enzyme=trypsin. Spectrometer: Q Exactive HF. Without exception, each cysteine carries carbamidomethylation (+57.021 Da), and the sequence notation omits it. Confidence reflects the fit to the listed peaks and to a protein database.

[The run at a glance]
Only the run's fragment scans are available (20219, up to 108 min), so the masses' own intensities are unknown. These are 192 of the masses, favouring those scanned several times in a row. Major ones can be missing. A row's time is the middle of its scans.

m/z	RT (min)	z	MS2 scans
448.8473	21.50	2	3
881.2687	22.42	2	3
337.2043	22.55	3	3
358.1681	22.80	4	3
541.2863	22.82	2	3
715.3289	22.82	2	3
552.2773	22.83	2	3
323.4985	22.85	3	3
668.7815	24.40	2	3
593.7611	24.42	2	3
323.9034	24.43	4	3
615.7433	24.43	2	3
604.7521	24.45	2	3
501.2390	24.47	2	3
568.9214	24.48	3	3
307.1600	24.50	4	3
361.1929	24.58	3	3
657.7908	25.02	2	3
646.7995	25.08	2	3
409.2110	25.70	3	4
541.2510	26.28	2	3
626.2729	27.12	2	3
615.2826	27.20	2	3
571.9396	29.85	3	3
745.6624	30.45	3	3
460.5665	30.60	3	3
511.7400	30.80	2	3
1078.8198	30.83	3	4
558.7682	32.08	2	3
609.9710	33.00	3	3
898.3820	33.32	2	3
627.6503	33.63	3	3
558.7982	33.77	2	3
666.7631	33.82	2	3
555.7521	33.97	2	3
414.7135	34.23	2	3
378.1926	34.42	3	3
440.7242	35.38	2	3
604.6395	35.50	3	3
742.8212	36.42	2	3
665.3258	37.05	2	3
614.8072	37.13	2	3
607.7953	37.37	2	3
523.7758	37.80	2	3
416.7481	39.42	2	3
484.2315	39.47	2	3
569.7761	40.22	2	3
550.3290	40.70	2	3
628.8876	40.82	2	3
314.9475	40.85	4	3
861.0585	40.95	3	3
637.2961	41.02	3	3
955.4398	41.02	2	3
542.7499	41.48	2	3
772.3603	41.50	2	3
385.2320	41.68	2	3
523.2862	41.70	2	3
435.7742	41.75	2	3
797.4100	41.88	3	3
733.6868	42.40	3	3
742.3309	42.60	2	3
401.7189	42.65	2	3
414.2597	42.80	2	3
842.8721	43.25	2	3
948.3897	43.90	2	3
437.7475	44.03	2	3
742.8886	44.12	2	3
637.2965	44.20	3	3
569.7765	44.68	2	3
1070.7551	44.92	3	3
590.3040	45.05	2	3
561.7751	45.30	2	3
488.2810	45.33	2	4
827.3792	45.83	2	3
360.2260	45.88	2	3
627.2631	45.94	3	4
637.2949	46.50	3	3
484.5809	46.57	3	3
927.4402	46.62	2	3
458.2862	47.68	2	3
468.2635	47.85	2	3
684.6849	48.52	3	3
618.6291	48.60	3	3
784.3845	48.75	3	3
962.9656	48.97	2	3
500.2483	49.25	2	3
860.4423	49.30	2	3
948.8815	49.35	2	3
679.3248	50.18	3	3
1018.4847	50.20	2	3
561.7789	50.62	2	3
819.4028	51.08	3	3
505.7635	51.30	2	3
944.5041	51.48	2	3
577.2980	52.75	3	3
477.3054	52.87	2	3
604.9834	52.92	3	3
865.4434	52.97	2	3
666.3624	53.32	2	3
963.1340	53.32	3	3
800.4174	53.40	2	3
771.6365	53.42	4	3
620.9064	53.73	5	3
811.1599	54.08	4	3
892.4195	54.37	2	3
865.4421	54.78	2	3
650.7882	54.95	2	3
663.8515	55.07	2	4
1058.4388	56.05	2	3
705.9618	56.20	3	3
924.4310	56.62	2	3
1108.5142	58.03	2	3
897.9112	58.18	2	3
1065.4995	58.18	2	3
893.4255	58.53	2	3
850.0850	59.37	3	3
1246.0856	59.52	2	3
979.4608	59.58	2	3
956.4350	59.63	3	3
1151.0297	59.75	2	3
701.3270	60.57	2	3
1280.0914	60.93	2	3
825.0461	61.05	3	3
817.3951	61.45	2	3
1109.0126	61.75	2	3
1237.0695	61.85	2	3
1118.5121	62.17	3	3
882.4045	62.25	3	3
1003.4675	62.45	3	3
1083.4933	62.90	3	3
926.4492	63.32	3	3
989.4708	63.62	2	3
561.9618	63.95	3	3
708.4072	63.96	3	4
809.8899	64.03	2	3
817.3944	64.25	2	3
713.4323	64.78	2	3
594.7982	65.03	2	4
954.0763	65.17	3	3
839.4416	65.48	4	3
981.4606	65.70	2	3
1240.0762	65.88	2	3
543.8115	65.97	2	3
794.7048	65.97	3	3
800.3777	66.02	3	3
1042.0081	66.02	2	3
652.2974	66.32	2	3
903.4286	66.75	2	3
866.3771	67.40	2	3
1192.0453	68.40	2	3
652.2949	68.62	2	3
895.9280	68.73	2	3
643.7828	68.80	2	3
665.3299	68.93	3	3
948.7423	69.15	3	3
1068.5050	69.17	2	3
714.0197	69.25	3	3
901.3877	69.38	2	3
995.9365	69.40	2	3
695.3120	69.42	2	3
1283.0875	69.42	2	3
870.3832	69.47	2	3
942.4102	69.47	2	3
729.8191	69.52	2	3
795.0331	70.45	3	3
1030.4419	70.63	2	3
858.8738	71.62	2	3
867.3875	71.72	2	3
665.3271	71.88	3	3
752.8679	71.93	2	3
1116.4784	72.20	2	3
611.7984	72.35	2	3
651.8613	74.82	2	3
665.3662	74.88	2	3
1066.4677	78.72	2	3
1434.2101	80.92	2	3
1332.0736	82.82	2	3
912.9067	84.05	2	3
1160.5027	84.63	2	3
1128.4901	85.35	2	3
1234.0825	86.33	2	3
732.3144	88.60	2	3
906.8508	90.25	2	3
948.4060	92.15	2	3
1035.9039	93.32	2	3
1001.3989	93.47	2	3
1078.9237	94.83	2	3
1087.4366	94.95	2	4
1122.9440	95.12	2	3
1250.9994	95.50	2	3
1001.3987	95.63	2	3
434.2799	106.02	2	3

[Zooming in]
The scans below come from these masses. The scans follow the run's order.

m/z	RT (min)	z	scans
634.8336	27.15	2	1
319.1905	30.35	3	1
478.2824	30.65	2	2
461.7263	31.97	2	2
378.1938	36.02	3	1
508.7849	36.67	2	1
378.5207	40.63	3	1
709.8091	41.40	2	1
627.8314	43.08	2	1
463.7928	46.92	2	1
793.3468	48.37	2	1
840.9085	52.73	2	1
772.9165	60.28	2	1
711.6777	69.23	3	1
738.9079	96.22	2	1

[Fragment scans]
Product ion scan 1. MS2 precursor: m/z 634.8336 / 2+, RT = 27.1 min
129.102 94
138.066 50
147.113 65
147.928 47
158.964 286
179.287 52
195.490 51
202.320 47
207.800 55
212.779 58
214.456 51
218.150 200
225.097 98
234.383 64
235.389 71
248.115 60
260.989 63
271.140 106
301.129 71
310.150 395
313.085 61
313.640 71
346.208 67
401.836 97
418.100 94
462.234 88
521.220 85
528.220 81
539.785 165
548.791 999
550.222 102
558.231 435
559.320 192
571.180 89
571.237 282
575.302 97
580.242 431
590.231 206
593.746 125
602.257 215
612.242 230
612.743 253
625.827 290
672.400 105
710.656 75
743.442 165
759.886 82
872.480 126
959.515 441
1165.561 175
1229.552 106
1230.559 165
Fragment annotation:
- 129.10: y1-H2O
- 147.11: y1
- 218.15: y2
- 225.10: internal-HS
- 271.14: internal-AAQ
- 310.15: b3
- 346.21: y3
- 462.23: b10²⁺
- 539.79: y11-H2O²⁺
- 548.79: y11²⁺
- 559.32: y6
- 575.30: y12-H2O²⁺
- 625.83: precursor-H2O²⁺
- 672.40: y7
- 743.44: y8
- 872.48: y9
- 959.52: y10
Peptide call: TAHSEALAAAQAK
Reliability: confident, 99%

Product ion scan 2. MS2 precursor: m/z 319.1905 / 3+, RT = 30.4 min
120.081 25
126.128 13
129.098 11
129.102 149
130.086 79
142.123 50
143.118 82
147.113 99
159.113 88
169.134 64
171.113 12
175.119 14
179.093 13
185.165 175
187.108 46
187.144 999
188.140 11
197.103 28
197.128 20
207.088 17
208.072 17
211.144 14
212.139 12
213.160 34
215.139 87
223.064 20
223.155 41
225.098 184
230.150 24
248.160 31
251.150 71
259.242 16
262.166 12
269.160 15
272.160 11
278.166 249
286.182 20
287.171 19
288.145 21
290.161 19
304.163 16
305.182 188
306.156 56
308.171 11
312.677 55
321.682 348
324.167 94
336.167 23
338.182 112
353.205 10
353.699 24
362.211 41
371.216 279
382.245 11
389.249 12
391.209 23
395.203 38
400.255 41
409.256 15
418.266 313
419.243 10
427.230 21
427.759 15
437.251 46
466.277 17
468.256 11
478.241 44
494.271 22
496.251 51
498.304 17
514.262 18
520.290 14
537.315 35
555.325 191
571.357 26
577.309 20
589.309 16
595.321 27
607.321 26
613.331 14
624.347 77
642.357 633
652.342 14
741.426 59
Fragment annotation:
- 129.10: y1-H2O
- 130.09: y1-NH3
- 143.12: internal-LG-CO
- 147.11: y1
- 159.11: internal-VS-CO
- 171.11: internal-LG
- 185.17: internal-LV-CO
- 187.11: internal-VS
- 187.14: a2
- 197.10: internal-SH-CO
- 197.13: b2-H2O
- 207.09: internal-SH-H2O
- 213.16: internal-LV
- 215.14: b2
- 223.16: internal-HL-CO
- 225.10: internal-SH
- 230.15: y2-H2O
- 248.16: y2
- 251.15: internal-HL
- 269.16: y5-H2O²⁺
- 272.16: internal-LGT
- 278.17: y5²⁺
- 287.17: y3-H2O
- 305.18: y3
- 306.16: internal-VSH-H2O
- 308.17: internal-HLG
- 312.68: y6-H2O²⁺
- 321.68: y6²⁺
- 324.17: internal-VSH
- 338.18: internal-SHL
- 362.21: y7-H2O²⁺
- 371.22: y7²⁺
- 395.20: internal-SHLG
- 400.26: y4-H2O
- 418.27: y4
- 419.24: y8-NH3²⁺
- 427.76: y8²⁺
- 437.25: internal-LVSH
- 520.29: b5-H2O
- 537.32: y5-H2O
- 555.33: y5
- 624.35: y6-H2O
- 642.36: y6
- 741.43: y7
Peptide call: TLVSHLGTK
Reliability: confident, 99%

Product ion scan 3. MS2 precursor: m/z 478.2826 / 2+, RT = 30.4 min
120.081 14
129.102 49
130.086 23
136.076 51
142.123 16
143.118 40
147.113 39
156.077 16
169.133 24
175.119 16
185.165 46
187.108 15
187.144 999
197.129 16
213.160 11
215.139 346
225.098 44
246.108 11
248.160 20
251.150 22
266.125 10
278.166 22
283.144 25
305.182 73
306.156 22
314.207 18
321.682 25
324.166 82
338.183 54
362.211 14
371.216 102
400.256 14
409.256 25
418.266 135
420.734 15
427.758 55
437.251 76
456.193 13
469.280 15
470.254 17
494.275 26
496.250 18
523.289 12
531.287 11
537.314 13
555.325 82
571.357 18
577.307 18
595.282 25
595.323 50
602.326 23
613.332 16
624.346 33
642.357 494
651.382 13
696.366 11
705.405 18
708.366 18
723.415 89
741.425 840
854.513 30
Same neutral mass as scan 2, in a different charge state and at about the same time. Shared peaks include scan 2's y4, y5, y5²⁺, y6, y6²⁺, y7, y7²⁺ and y8²⁺.
Fragment annotation:
- 129.10: y1-H2O
- 130.09: y1-NH3
- 147.11: y1
- 185.17: internal-LV-CO
- 187.11: internal-VS
- 187.14: a2
- 197.13: b2-H2O
- 213.16: internal-LV
- 215.14: b2
- 225.10: internal-SH
- 248.16: y2
- 251.15: internal-HL
- 278.17: y5²⁺
- 305.18: y3
- 306.16: internal-VSH-H2O
- 314.21: b3
- 321.68: y6²⁺
- 324.17: internal-VSH
- 338.18: internal-SHL
- 362.21: y7-H2O²⁺
- 371.22: y7²⁺
- 400.26: y4-H2O
- 418.27: y4
- 427.76: y8²⁺
- 437.25: internal-LVSH
- 469.28: precursor-H2O²⁺
- 537.31: y5-H2O
- 555.33: y5
- 624.35: y6-H2O
- 642.36: y6
- 651.38: b6
- 723.42: y7-H2O
- 741.43: y7
- 854.51: y8
Peptide call: TLVSHLGTK
Reliability: confident, 99%

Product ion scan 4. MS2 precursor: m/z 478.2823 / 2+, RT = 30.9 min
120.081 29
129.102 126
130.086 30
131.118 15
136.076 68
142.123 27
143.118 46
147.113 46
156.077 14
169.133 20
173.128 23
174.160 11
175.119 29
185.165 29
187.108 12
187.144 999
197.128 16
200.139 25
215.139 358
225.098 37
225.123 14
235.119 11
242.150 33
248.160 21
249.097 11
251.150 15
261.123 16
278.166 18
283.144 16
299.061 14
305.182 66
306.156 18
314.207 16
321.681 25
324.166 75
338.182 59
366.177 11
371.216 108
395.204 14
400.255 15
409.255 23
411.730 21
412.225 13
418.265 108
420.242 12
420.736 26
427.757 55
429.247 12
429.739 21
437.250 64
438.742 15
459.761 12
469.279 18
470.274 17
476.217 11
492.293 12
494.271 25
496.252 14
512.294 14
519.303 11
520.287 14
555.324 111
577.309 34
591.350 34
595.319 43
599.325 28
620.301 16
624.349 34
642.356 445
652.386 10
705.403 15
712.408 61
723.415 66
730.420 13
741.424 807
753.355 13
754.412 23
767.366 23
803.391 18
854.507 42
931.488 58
The same neutral mass as scan 2, at another charge. Shared peaks include that scan's y4, y5, y5²⁺, y6, y6²⁺, y7, y7²⁺ and y8²⁺.
Fragment annotation:
- 129.10: y1-H2O
- 130.09: y1-NH3
- 147.11: y1
- 187.11: internal-VS
- 187.14: a2
- 197.13: b2-H2O
- 215.14: b2
- 225.10: internal-SH
- 248.16: y2
- 251.15: internal-HL
- 278.17: y5²⁺
- 305.18: y3
- 306.16: internal-VSH-H2O
- 314.21: b3
- 321.68: y6²⁺
- 324.17: internal-VSH
- 338.18: internal-SHL
- 371.22: y7²⁺
- 395.20: internal-SHLG
- 400.26: y4-H2O
- 418.27: y4
- 427.76: y8²⁺
- 437.25: internal-LVSH
- 469.28: precursor-H2O²⁺
- 520.29: b5-H2O
- 555.32: y5
- 624.35: y6-H2O
- 642.36: y6
- 723.42: y7-H2O
- 741.42: y7
- 854.51: y8
Peptide call: TLVSHLGTK
Reliability: confident, 99%

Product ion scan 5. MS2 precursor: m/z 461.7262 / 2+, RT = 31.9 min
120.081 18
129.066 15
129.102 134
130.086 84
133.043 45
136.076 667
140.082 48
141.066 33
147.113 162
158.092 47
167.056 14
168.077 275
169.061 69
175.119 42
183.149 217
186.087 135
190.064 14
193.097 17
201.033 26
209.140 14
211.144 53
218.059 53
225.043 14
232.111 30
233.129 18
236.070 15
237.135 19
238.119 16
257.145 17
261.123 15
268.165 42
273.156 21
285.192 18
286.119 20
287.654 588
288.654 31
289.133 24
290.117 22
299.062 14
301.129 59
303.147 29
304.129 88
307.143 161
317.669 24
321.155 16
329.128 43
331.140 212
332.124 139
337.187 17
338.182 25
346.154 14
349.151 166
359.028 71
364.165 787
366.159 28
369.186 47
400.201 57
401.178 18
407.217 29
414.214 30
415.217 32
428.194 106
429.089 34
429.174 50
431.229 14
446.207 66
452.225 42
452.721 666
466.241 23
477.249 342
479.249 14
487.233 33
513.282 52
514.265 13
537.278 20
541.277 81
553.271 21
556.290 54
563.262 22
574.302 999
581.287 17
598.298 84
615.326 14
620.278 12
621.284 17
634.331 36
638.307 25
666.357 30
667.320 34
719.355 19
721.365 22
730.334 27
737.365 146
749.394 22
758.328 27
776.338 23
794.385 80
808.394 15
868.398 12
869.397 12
Fragment annotation:
- 129.10: y1-H2O
- 130.09: y1-NH3
- 133.04: Imm-C(cam)
- 136.08: Imm-Y
- 147.11: y1
- 158.09: a2
- 168.08: b2-H2O
- 169.06: b2-NH3
- 183.15: internal-PI-CO
- 186.09: b2
- 190.06: internal-GC-CO
- 211.14: internal-PI
- 218.06: internal-GC
- 233.13: internal-YP-CO
- 261.12: internal-YP
- 268.17: internal-PIG
- 287.65: y5²⁺
- 289.13: y2-H2O
- 290.12: y2-NH3
- 307.14: y2
- 321.16: a3
- 331.14: b3-H2O
- 332.12: b3-NH3
- 346.15: y3-H2O
- 349.15: b3
- 364.17: y3
- 369.19: y6²⁺
- 428.19: b4-H2O
- 429.17: b4-NH3
- 431.23: internal-GYPI
- 446.21: b4
- 452.72: precursor-H2O²⁺
- 477.25: y4
- 541.28: b5-H2O
- 574.30: y5
- 598.30: b6-H2O
- 737.37: y6
- 758.33: b7-H2O
- 776.34: b7
- 794.39: y7
Peptide call: QGYPIGCK
Reliability: confident, 99%

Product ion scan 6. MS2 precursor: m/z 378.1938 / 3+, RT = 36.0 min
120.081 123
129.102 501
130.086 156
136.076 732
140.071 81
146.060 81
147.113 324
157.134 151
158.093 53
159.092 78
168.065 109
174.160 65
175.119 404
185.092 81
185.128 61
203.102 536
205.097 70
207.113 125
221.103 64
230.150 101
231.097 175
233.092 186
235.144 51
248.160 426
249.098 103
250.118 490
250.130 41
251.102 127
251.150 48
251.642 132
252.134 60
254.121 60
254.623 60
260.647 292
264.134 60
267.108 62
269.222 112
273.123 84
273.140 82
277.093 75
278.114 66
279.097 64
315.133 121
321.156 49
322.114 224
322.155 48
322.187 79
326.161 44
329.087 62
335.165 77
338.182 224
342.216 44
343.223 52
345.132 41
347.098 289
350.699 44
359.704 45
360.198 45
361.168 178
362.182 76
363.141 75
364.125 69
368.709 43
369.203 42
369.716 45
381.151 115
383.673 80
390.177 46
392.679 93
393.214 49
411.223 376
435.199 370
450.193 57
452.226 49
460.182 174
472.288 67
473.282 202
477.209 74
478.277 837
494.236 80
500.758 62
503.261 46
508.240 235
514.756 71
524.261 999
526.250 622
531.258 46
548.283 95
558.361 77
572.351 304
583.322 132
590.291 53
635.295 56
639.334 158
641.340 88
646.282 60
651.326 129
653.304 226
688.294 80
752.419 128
Fragment annotation:
- 129.10: y1-H2O
- 130.09: y1-NH3
- 136.08: Imm-Y
- 147.11: y1
- 230.15: y2-H2O
- 248.16: y2
- 254.62: y4-H2O²⁺
- 363.14: b3-H2O
- 364.13: b3-NH3
- 381.15: b3
- 393.21: y3-H2O
- 411.22: y3
- 477.21: b4-NH3
- 494.24: b4
- 500.76: y8-H2O²⁺
- 508.24: y4-H2O
- 526.25: y4
- 590.29: b5-NH3
- 639.33: y5
- 752.42: y6
Peptide call: NEHLIDYTK
Reliability: confident, 99%

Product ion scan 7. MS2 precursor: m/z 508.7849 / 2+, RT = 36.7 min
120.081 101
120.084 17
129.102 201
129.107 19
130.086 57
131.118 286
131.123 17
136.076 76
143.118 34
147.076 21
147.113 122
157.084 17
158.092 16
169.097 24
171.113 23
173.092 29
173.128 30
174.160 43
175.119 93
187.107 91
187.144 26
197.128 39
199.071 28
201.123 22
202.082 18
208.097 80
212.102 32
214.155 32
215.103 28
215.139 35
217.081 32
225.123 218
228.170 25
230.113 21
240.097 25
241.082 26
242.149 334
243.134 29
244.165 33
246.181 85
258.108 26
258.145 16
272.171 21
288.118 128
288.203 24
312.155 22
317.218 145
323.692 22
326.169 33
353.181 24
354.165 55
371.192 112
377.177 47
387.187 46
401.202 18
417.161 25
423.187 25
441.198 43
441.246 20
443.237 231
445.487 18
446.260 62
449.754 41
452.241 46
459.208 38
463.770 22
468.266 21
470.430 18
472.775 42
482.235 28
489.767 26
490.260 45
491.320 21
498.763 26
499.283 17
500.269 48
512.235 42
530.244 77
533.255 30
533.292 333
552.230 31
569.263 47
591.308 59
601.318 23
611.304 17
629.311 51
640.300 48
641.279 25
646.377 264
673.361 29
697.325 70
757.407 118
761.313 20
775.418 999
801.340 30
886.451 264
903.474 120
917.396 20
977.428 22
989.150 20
Fragment annotation:
- 129.10: y1-H2O
- 130.09: y1-NH3
- 143.12: internal-AV-CO
- 147.11: y1
- 171.11: internal-AV
- 173.13: internal-IS-CO
- 199.07: internal-SE-H2O
- 201.12: internal-IS
- 214.16: a2
- 215.14: internal-EI-CO
- 217.08: internal-SE
- 225.12: b2-NH3
- 228.17: y2-H2O
- 230.11: internal-QE-CO
- 240.10: internal-QE-H2O
- 242.15: b2
- 243.13: internal-EI
- 246.18: y2
- 258.11: internal-QE
- 258.15: y5-H2O²⁺
- 288.12: internal-SEA
- 317.22: y3
- 323.69: y6²⁺
- 353.18: b3-H2O
- 354.17: b3-NH3
- 371.19: b3
- 387.19: internal-SEAV
- 401.20: internal-ISEA
- 443.24: y8-H2O²⁺
- 446.26: y4
- 452.24: y8²⁺
- 459.21: internal-EISE
- 500.27: precursor-NH3²⁺
- 533.29: y5
- 646.38: y6
- 757.41: y7-H2O
- 775.42: y7
- 886.45: y8-NH3
- 903.47: y8
Peptide call: LQEISEAVK
Reliability: confident, 99%

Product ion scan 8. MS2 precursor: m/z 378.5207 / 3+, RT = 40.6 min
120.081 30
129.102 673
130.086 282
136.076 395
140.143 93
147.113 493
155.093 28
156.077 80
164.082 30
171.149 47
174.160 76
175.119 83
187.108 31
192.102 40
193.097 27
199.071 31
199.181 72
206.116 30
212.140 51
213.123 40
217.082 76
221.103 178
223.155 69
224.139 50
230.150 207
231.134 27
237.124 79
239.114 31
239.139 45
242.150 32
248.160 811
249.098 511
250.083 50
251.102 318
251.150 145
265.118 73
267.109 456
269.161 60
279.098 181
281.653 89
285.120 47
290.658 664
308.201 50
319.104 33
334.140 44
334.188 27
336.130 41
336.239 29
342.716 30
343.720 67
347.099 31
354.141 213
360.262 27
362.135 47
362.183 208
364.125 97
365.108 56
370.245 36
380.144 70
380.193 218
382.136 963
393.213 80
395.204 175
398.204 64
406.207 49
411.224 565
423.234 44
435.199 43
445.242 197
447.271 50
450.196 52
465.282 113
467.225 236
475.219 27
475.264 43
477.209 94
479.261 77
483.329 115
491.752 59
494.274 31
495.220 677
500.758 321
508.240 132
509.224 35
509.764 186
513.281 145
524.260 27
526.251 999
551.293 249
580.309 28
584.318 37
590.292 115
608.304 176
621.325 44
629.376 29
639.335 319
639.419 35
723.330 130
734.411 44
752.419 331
Against scan 6, this peptide measures about 0.98 Da heavier. The peaks in common include scan 6's y1, y2, y3, y4, y5 and y6. Moved by the same mass: scan 6's b3 to 382.14, b4 to 495.22.
Fragment annotation:
- 129.10: y1-H2O
- 130.09: y1-NH3
- 136.08: Imm-Y
- 147.11: y1
- 206.12: y3²⁺
- 217.08: a2
- 223.16: internal-HL-CO
- 230.15: y2-H2O
- 231.13: y2-NH3
- 237.12: internal-YT-CO
- 239.11: internal-EH-CO
- 248.16: y2
- 249.10: internal-EH-H2O
- 251.10: internal-DY-CO
- 251.15: internal-HL
- 265.12: internal-YT
- 267.11: internal-EH
- 279.10: internal-DY
- 354.14: a3
- 362.14: internal-DYT-H2O
- 362.18: internal-EHL-H2O
- 364.13: b3-H2O
- 365.11: b3-NH3
- 380.14: internal-DYT
- 380.19: internal-EHL
- 382.14: b3
- 393.21: y3-H2O
- 411.22: y3
- 445.24: y7²⁺
- 467.23: a4
- 477.21: b4-H2O
- 479.26: internal-HLID
- 495.22: b4
- 500.76: y8-H2O²⁺
- 508.24: y4-H2O
- 509.22: y4-NH3
- 509.76: y8²⁺
- 526.25: y4
- 580.31: a5
- 590.29: b5-H2O
- 608.30: b5
- 621.33: y5-H2O
- 639.34: y5
- 723.33: b6
- 734.41: y6-H2O
- 752.42: y6
Peptide call: N[+0.9840]EHLIDYTK
Reliability: confident, 99%

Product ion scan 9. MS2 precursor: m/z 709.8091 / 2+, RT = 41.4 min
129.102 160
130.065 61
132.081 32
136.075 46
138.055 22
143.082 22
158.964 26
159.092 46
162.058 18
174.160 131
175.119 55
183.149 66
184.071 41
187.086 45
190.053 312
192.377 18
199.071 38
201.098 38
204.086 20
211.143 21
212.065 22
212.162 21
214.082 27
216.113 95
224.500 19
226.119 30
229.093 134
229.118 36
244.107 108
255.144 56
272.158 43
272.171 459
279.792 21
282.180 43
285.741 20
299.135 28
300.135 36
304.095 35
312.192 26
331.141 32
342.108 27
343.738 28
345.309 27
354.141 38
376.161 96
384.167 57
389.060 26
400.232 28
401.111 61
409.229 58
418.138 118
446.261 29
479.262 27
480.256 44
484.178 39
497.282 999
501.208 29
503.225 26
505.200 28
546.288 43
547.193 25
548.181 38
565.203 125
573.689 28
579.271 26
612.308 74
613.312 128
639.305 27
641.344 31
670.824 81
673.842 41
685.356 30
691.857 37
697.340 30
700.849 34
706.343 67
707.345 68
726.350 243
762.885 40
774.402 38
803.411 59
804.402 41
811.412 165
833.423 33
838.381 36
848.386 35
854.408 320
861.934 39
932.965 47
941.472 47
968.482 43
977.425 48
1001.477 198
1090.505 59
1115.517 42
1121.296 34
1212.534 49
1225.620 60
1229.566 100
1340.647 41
Fragment annotation:
- 162.06: a1
- 175.12: y1
- 190.05: b1
- 201.10: internal-NN-CO
- 226.12: internal-PQ
- 229.09: internal-NN
- 255.14: y2-NH3
- 272.17: y2
- 304.10: b2
- 354.14: b3-CH4SO
- 376.16: internal-NNF
- 400.23: y3
- 401.11: b3-NH3
- 418.14: b3
- 480.26: y4-NH3
- 497.28: y4
- 501.21: b4-CH4SO
- 505.20: internal-FQND
- 547.19: b4-H2O
- 548.18: b4-NH3
- 565.20: b4
- 612.31: y5
- 726.35: y6
- 854.41: y7
- 1001.48: y8
- 1115.52: y9
- 1212.53: y10-NH3
- 1229.57: y10
Peptide call: [+42.0106]-M[+15.9949]NNFQNDPQPR
Reliability: confident, 99%

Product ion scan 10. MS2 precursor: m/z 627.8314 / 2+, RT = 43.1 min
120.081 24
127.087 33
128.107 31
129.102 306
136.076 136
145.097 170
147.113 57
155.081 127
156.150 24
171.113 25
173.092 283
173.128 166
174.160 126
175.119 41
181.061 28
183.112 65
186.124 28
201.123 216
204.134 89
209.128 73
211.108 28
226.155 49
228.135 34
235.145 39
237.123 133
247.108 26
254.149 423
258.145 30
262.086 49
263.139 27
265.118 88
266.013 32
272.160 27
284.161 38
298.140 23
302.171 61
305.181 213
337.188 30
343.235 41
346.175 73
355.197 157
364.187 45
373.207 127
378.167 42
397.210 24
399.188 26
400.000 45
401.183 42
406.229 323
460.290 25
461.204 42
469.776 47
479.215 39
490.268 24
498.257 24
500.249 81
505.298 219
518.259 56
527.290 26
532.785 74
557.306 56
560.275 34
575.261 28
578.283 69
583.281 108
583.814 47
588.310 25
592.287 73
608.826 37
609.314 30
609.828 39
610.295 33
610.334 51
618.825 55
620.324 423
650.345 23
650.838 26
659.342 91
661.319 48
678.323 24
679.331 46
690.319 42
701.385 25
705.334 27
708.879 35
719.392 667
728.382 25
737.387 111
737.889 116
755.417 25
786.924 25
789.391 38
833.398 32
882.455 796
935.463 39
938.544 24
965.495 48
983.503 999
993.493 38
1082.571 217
Fragment annotation:
- 129.10: y1-H2O
- 136.08: Imm-Y
- 145.10: a2
- 147.11: y1
- 155.08: b2-H2O
- 173.09: b2
- 173.13: internal-TV-CO
- 183.11: internal-TV-H2O
- 186.12: y2-H2O
- 201.12: internal-TV
- 204.13: y2
- 235.15: internal-YV-CO
- 237.12: internal-TY-CO
- 247.11: internal-TY-H2O
- 254.15: b3-H2O
- 263.14: internal-YV
- 265.12: internal-TY
- 272.16: b3
- 284.16: internal-TVT-H2O
- 302.17: internal-TVT
- 305.18: y3
- 346.18: internal-VTY-H2O
- 355.20: b4-H2O
- 364.19: internal-VTY
- 373.21: b4
- 378.17: internal-YVD
- 406.23: y4
- 479.22: internal-TYVD
- 505.30: y5
- 518.26: b5-H2O
- 532.79: y10-H2O²⁺
- 618.83: precursor-H2O²⁺
- 620.32: y6
- 701.39: y7-H2O
- 719.39: y7
- 882.46: y8
- 965.50: y9-H2O
- 983.50: y9
- 1082.57: y10
Peptide call: ATVTYVDVTTGK
Reliability: confident, 99%

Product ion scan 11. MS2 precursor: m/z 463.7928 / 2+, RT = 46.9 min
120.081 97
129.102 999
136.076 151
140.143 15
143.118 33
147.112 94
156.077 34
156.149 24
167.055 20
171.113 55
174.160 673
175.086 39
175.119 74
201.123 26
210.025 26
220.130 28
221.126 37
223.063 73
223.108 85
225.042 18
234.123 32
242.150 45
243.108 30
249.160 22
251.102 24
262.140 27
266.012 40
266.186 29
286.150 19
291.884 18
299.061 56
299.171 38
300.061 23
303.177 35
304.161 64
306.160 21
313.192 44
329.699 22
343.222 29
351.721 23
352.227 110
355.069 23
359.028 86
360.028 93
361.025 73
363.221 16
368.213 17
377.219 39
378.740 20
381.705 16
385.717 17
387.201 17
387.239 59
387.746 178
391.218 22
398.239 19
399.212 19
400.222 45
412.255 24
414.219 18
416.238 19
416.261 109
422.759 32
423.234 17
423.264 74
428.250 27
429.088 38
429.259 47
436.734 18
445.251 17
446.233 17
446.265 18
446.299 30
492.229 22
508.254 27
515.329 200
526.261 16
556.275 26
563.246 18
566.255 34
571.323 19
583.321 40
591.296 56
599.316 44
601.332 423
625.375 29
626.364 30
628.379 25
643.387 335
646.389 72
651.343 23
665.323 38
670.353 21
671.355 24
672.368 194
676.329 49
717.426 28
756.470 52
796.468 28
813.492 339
Fragment annotation:
- 143.12: a2
- 171.11: b2
- 175.12: y1
- 266.19: b3-H2O
- 286.15: y2-NH3
- 299.17: internal-GIQ
- 303.18: y2
- 378.74: y6²⁺
- 398.24: internal-GIQV
- 412.26: b4
- 416.26: y3
- 515.33: y4
- 626.36: y5-NH3
- 643.39: y5
- 756.47: y6
- 796.47: y7-NH3
- 813.49: y7
Peptide call: IGIQVLQR
Reliability: confident, 99%

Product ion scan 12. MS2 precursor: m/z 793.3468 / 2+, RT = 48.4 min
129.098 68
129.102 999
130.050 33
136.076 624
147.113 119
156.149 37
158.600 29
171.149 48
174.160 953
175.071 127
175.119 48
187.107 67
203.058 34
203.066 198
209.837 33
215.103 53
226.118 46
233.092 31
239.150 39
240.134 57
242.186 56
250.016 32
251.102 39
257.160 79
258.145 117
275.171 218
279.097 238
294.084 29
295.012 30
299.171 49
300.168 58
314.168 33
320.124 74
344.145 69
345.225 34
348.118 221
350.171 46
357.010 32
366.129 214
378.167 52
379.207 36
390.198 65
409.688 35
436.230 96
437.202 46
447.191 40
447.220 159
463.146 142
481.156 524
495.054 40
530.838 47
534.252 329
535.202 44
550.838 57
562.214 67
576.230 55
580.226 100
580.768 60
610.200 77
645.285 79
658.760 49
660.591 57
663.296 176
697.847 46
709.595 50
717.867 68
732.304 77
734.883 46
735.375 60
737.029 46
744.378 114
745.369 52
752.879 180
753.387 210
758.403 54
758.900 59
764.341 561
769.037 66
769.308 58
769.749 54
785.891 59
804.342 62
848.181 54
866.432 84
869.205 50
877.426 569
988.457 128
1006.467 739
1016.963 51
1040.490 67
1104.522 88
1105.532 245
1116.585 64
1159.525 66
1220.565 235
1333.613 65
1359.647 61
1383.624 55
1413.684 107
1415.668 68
Fragment annotation:
- 129.10: y1-H2O
- 136.08: Imm-Y
- 147.11: y1
- 175.07: a2
- 187.11: internal-DV-CO
- 203.07: b2
- 215.10: internal-DV
- 233.09: internal-SY-H2O
- 251.10: internal-SY
- 257.16: y2-H2O
- 258.15: y2-NH3
- 275.17: y2
- 279.10: internal-YD
- 344.15: internal-DVE
- 348.12: b3-H2O
- 366.13: b3
- 378.17: internal-YDV
- 390.20: y3
- 447.22: y4
- 463.15: b4-H2O
- 481.16: b4
- 534.25: y5
- 562.21: b5-H2O
- 580.23: b5
- 645.29: y6-H2O
- 663.30: y6
- 764.34: y7
- 804.34: b7-H2O
- 877.43: y8
- 988.46: y9-H2O
- 1006.47: y9
- 1105.53: y10
- 1220.57: y11
- 1383.62: y12
Peptide call: DSYDVELTESGDQK
Reliability: confident, 99%

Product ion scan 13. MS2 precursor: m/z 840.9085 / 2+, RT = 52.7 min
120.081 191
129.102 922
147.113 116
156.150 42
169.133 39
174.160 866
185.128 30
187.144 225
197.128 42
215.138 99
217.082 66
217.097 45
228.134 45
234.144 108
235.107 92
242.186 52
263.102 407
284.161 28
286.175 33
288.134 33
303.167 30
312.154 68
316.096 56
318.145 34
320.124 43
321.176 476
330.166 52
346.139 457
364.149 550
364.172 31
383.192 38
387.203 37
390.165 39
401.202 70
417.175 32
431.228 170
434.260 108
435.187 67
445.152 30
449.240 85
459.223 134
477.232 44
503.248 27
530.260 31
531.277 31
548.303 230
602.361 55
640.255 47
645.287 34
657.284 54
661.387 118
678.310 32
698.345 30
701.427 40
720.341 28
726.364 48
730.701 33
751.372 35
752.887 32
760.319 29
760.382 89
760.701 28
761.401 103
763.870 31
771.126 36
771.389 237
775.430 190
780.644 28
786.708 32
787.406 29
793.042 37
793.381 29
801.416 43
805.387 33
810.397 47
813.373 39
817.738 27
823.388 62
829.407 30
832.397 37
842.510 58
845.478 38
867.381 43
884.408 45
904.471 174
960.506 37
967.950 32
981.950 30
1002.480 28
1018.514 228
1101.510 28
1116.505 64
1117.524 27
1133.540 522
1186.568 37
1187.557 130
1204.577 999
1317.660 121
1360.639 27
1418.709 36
Fragment annotation:
- 120.08: Imm-F
- 129.10: y1-H2O
- 147.11: y1
- 185.13: internal-IA
- 187.14: internal-TI-CO
- 197.13: internal-TI-H2O
- 215.14: internal-TI
- 217.08: internal-DT
- 228.13: internal-NL
- 234.14: y2
- 235.11: a2
- 263.10: b2
- 286.18: internal-TIA
- 303.17: y3-H2O
- 312.15: internal-DTI-H2O
- 321.18: y3
- 330.17: internal-DTI
- 346.14: b3-H2O
- 364.15: b3
- 401.20: internal-DTIA
- 434.26: y4
- 449.24: a4
- 459.22: b4-H2O
- 477.23: b4
- 530.26: b5-H2O
- 531.28: y5-NH3
- 548.30: y5
- 645.29: b6-H2O
- 661.39: y6
- 760.32: b7-NH3
- 775.43: y7
- 832.40: precursor-NH3²⁺
- 904.47: y8
- 1018.51: y9
- 1133.54: y10
- 1186.57: y11-H2O
- 1187.56: y11-NH3
- 1204.58: y11
- 1317.66: y12
- 1360.64: b12
- 1418.71: y13
Peptide call: FDTIADNENLNISSK
Reliability: confident, 99%

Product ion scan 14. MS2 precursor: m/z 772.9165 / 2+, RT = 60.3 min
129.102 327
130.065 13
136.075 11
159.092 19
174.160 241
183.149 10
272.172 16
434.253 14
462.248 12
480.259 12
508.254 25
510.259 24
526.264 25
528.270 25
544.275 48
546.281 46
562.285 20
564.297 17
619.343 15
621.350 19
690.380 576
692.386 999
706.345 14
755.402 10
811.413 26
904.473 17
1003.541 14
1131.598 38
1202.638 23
Fragment annotation:
- 129.10: y1-H2O
- 755.40: b9
- 904.47: y9
- 1003.54: y10
- 1131.60: y12
- 1202.64: y13
Peptide call: AGTLAGAVNLLTDGSGK
Reliability: probable, 90%

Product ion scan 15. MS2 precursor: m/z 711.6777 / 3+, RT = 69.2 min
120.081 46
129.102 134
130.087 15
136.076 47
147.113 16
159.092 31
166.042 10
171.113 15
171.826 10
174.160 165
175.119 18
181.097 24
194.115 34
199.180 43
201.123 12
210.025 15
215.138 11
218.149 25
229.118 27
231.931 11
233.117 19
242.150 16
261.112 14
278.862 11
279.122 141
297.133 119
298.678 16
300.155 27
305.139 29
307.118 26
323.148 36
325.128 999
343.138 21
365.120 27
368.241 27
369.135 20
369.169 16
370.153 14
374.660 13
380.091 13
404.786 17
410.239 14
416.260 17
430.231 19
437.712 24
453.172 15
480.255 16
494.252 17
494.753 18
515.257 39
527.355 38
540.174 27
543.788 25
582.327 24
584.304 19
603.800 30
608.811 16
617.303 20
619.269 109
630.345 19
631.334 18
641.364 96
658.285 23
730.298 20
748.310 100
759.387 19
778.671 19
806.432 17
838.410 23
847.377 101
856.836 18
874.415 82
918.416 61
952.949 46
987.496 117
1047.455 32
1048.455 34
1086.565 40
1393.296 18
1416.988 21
Fragment annotation:
- 129.10: y1-H2O
- 130.09: y1-NH3
- 147.11: y1
- 201.12: y2-NH3
- 218.15: y2
- 300.16: internal-VEA
- 374.66: y7²⁺
- 430.23: b4
- 437.71: b8²⁺
- 494.25: b9²⁺
- 494.75: b9²⁺ iso1
- 543.79: b10²⁺
- 619.27: y6
- 630.35: b6
- 730.30: y7-H2O
- 748.31: y7
- 759.39: b7
- 847.38: y8
- 874.42: b8
- 918.42: y9
- 987.50: b9
- 1047.46: y10
- 1048.46: y10 iso1
- 1086.57: b10
Peptide call: KSVDSLEDIVEAVEGDNDAK
Reliability: confident, 99%

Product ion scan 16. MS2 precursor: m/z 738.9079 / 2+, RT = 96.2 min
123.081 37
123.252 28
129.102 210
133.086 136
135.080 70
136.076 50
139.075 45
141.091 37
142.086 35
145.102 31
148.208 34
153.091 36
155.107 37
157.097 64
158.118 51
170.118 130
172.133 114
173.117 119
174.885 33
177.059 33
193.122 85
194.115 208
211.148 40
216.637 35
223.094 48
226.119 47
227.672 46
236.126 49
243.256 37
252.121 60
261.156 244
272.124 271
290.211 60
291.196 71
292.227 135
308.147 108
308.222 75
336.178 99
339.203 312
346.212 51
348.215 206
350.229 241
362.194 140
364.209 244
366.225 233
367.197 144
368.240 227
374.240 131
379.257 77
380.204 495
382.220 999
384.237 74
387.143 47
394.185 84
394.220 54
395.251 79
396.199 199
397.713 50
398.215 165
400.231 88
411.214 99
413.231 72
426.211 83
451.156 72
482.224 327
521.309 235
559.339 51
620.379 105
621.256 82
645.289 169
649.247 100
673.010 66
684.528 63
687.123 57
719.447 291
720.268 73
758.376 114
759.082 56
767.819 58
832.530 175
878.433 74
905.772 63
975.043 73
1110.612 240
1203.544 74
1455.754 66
Fragment annotation:
- 129.10: y1-H2O
- 136.08: Imm-Y
- 261.16: y2
- 272.12: internal-GVD
- 339.20: a4
- 346.21: internal-VVF
- 367.20: b4
- 374.24: y3
- 482.22: b5
- 521.31: y4
- 620.38: y5
- 645.29: b6
- 719.45: y6
- 758.38: b7
- 832.53: y7
- 1110.61: y9
Peptide call: [-17.0265]-QVGVDYIVVFLNK
Reliability: confident, 99%

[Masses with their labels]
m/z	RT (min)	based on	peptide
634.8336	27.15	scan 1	TAHSEALAAAQAK
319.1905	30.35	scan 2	TLVSHLGTK
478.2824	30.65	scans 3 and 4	TLVSHLGTK
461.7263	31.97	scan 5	QGYPIGCK
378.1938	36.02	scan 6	NEHLIDYTK
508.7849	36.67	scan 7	LQEISEAVK
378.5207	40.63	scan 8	N[+0.9840]EHLIDYTK
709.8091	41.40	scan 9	[+42.0106]-M[+15.9949]NNFQNDPQPR
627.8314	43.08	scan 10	ATVTYVDVTTGK
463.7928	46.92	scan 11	IGIQVLQR
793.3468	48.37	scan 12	DSYDVELTESGDQK
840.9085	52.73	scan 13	FDTIADNENLNISSK
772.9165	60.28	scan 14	AGTLAGAVNLLTDGSGK
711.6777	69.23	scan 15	KSVDSLEDIVEAVEGDNDAK
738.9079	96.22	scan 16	[-17.0265]-QVGVDYIVVFLNK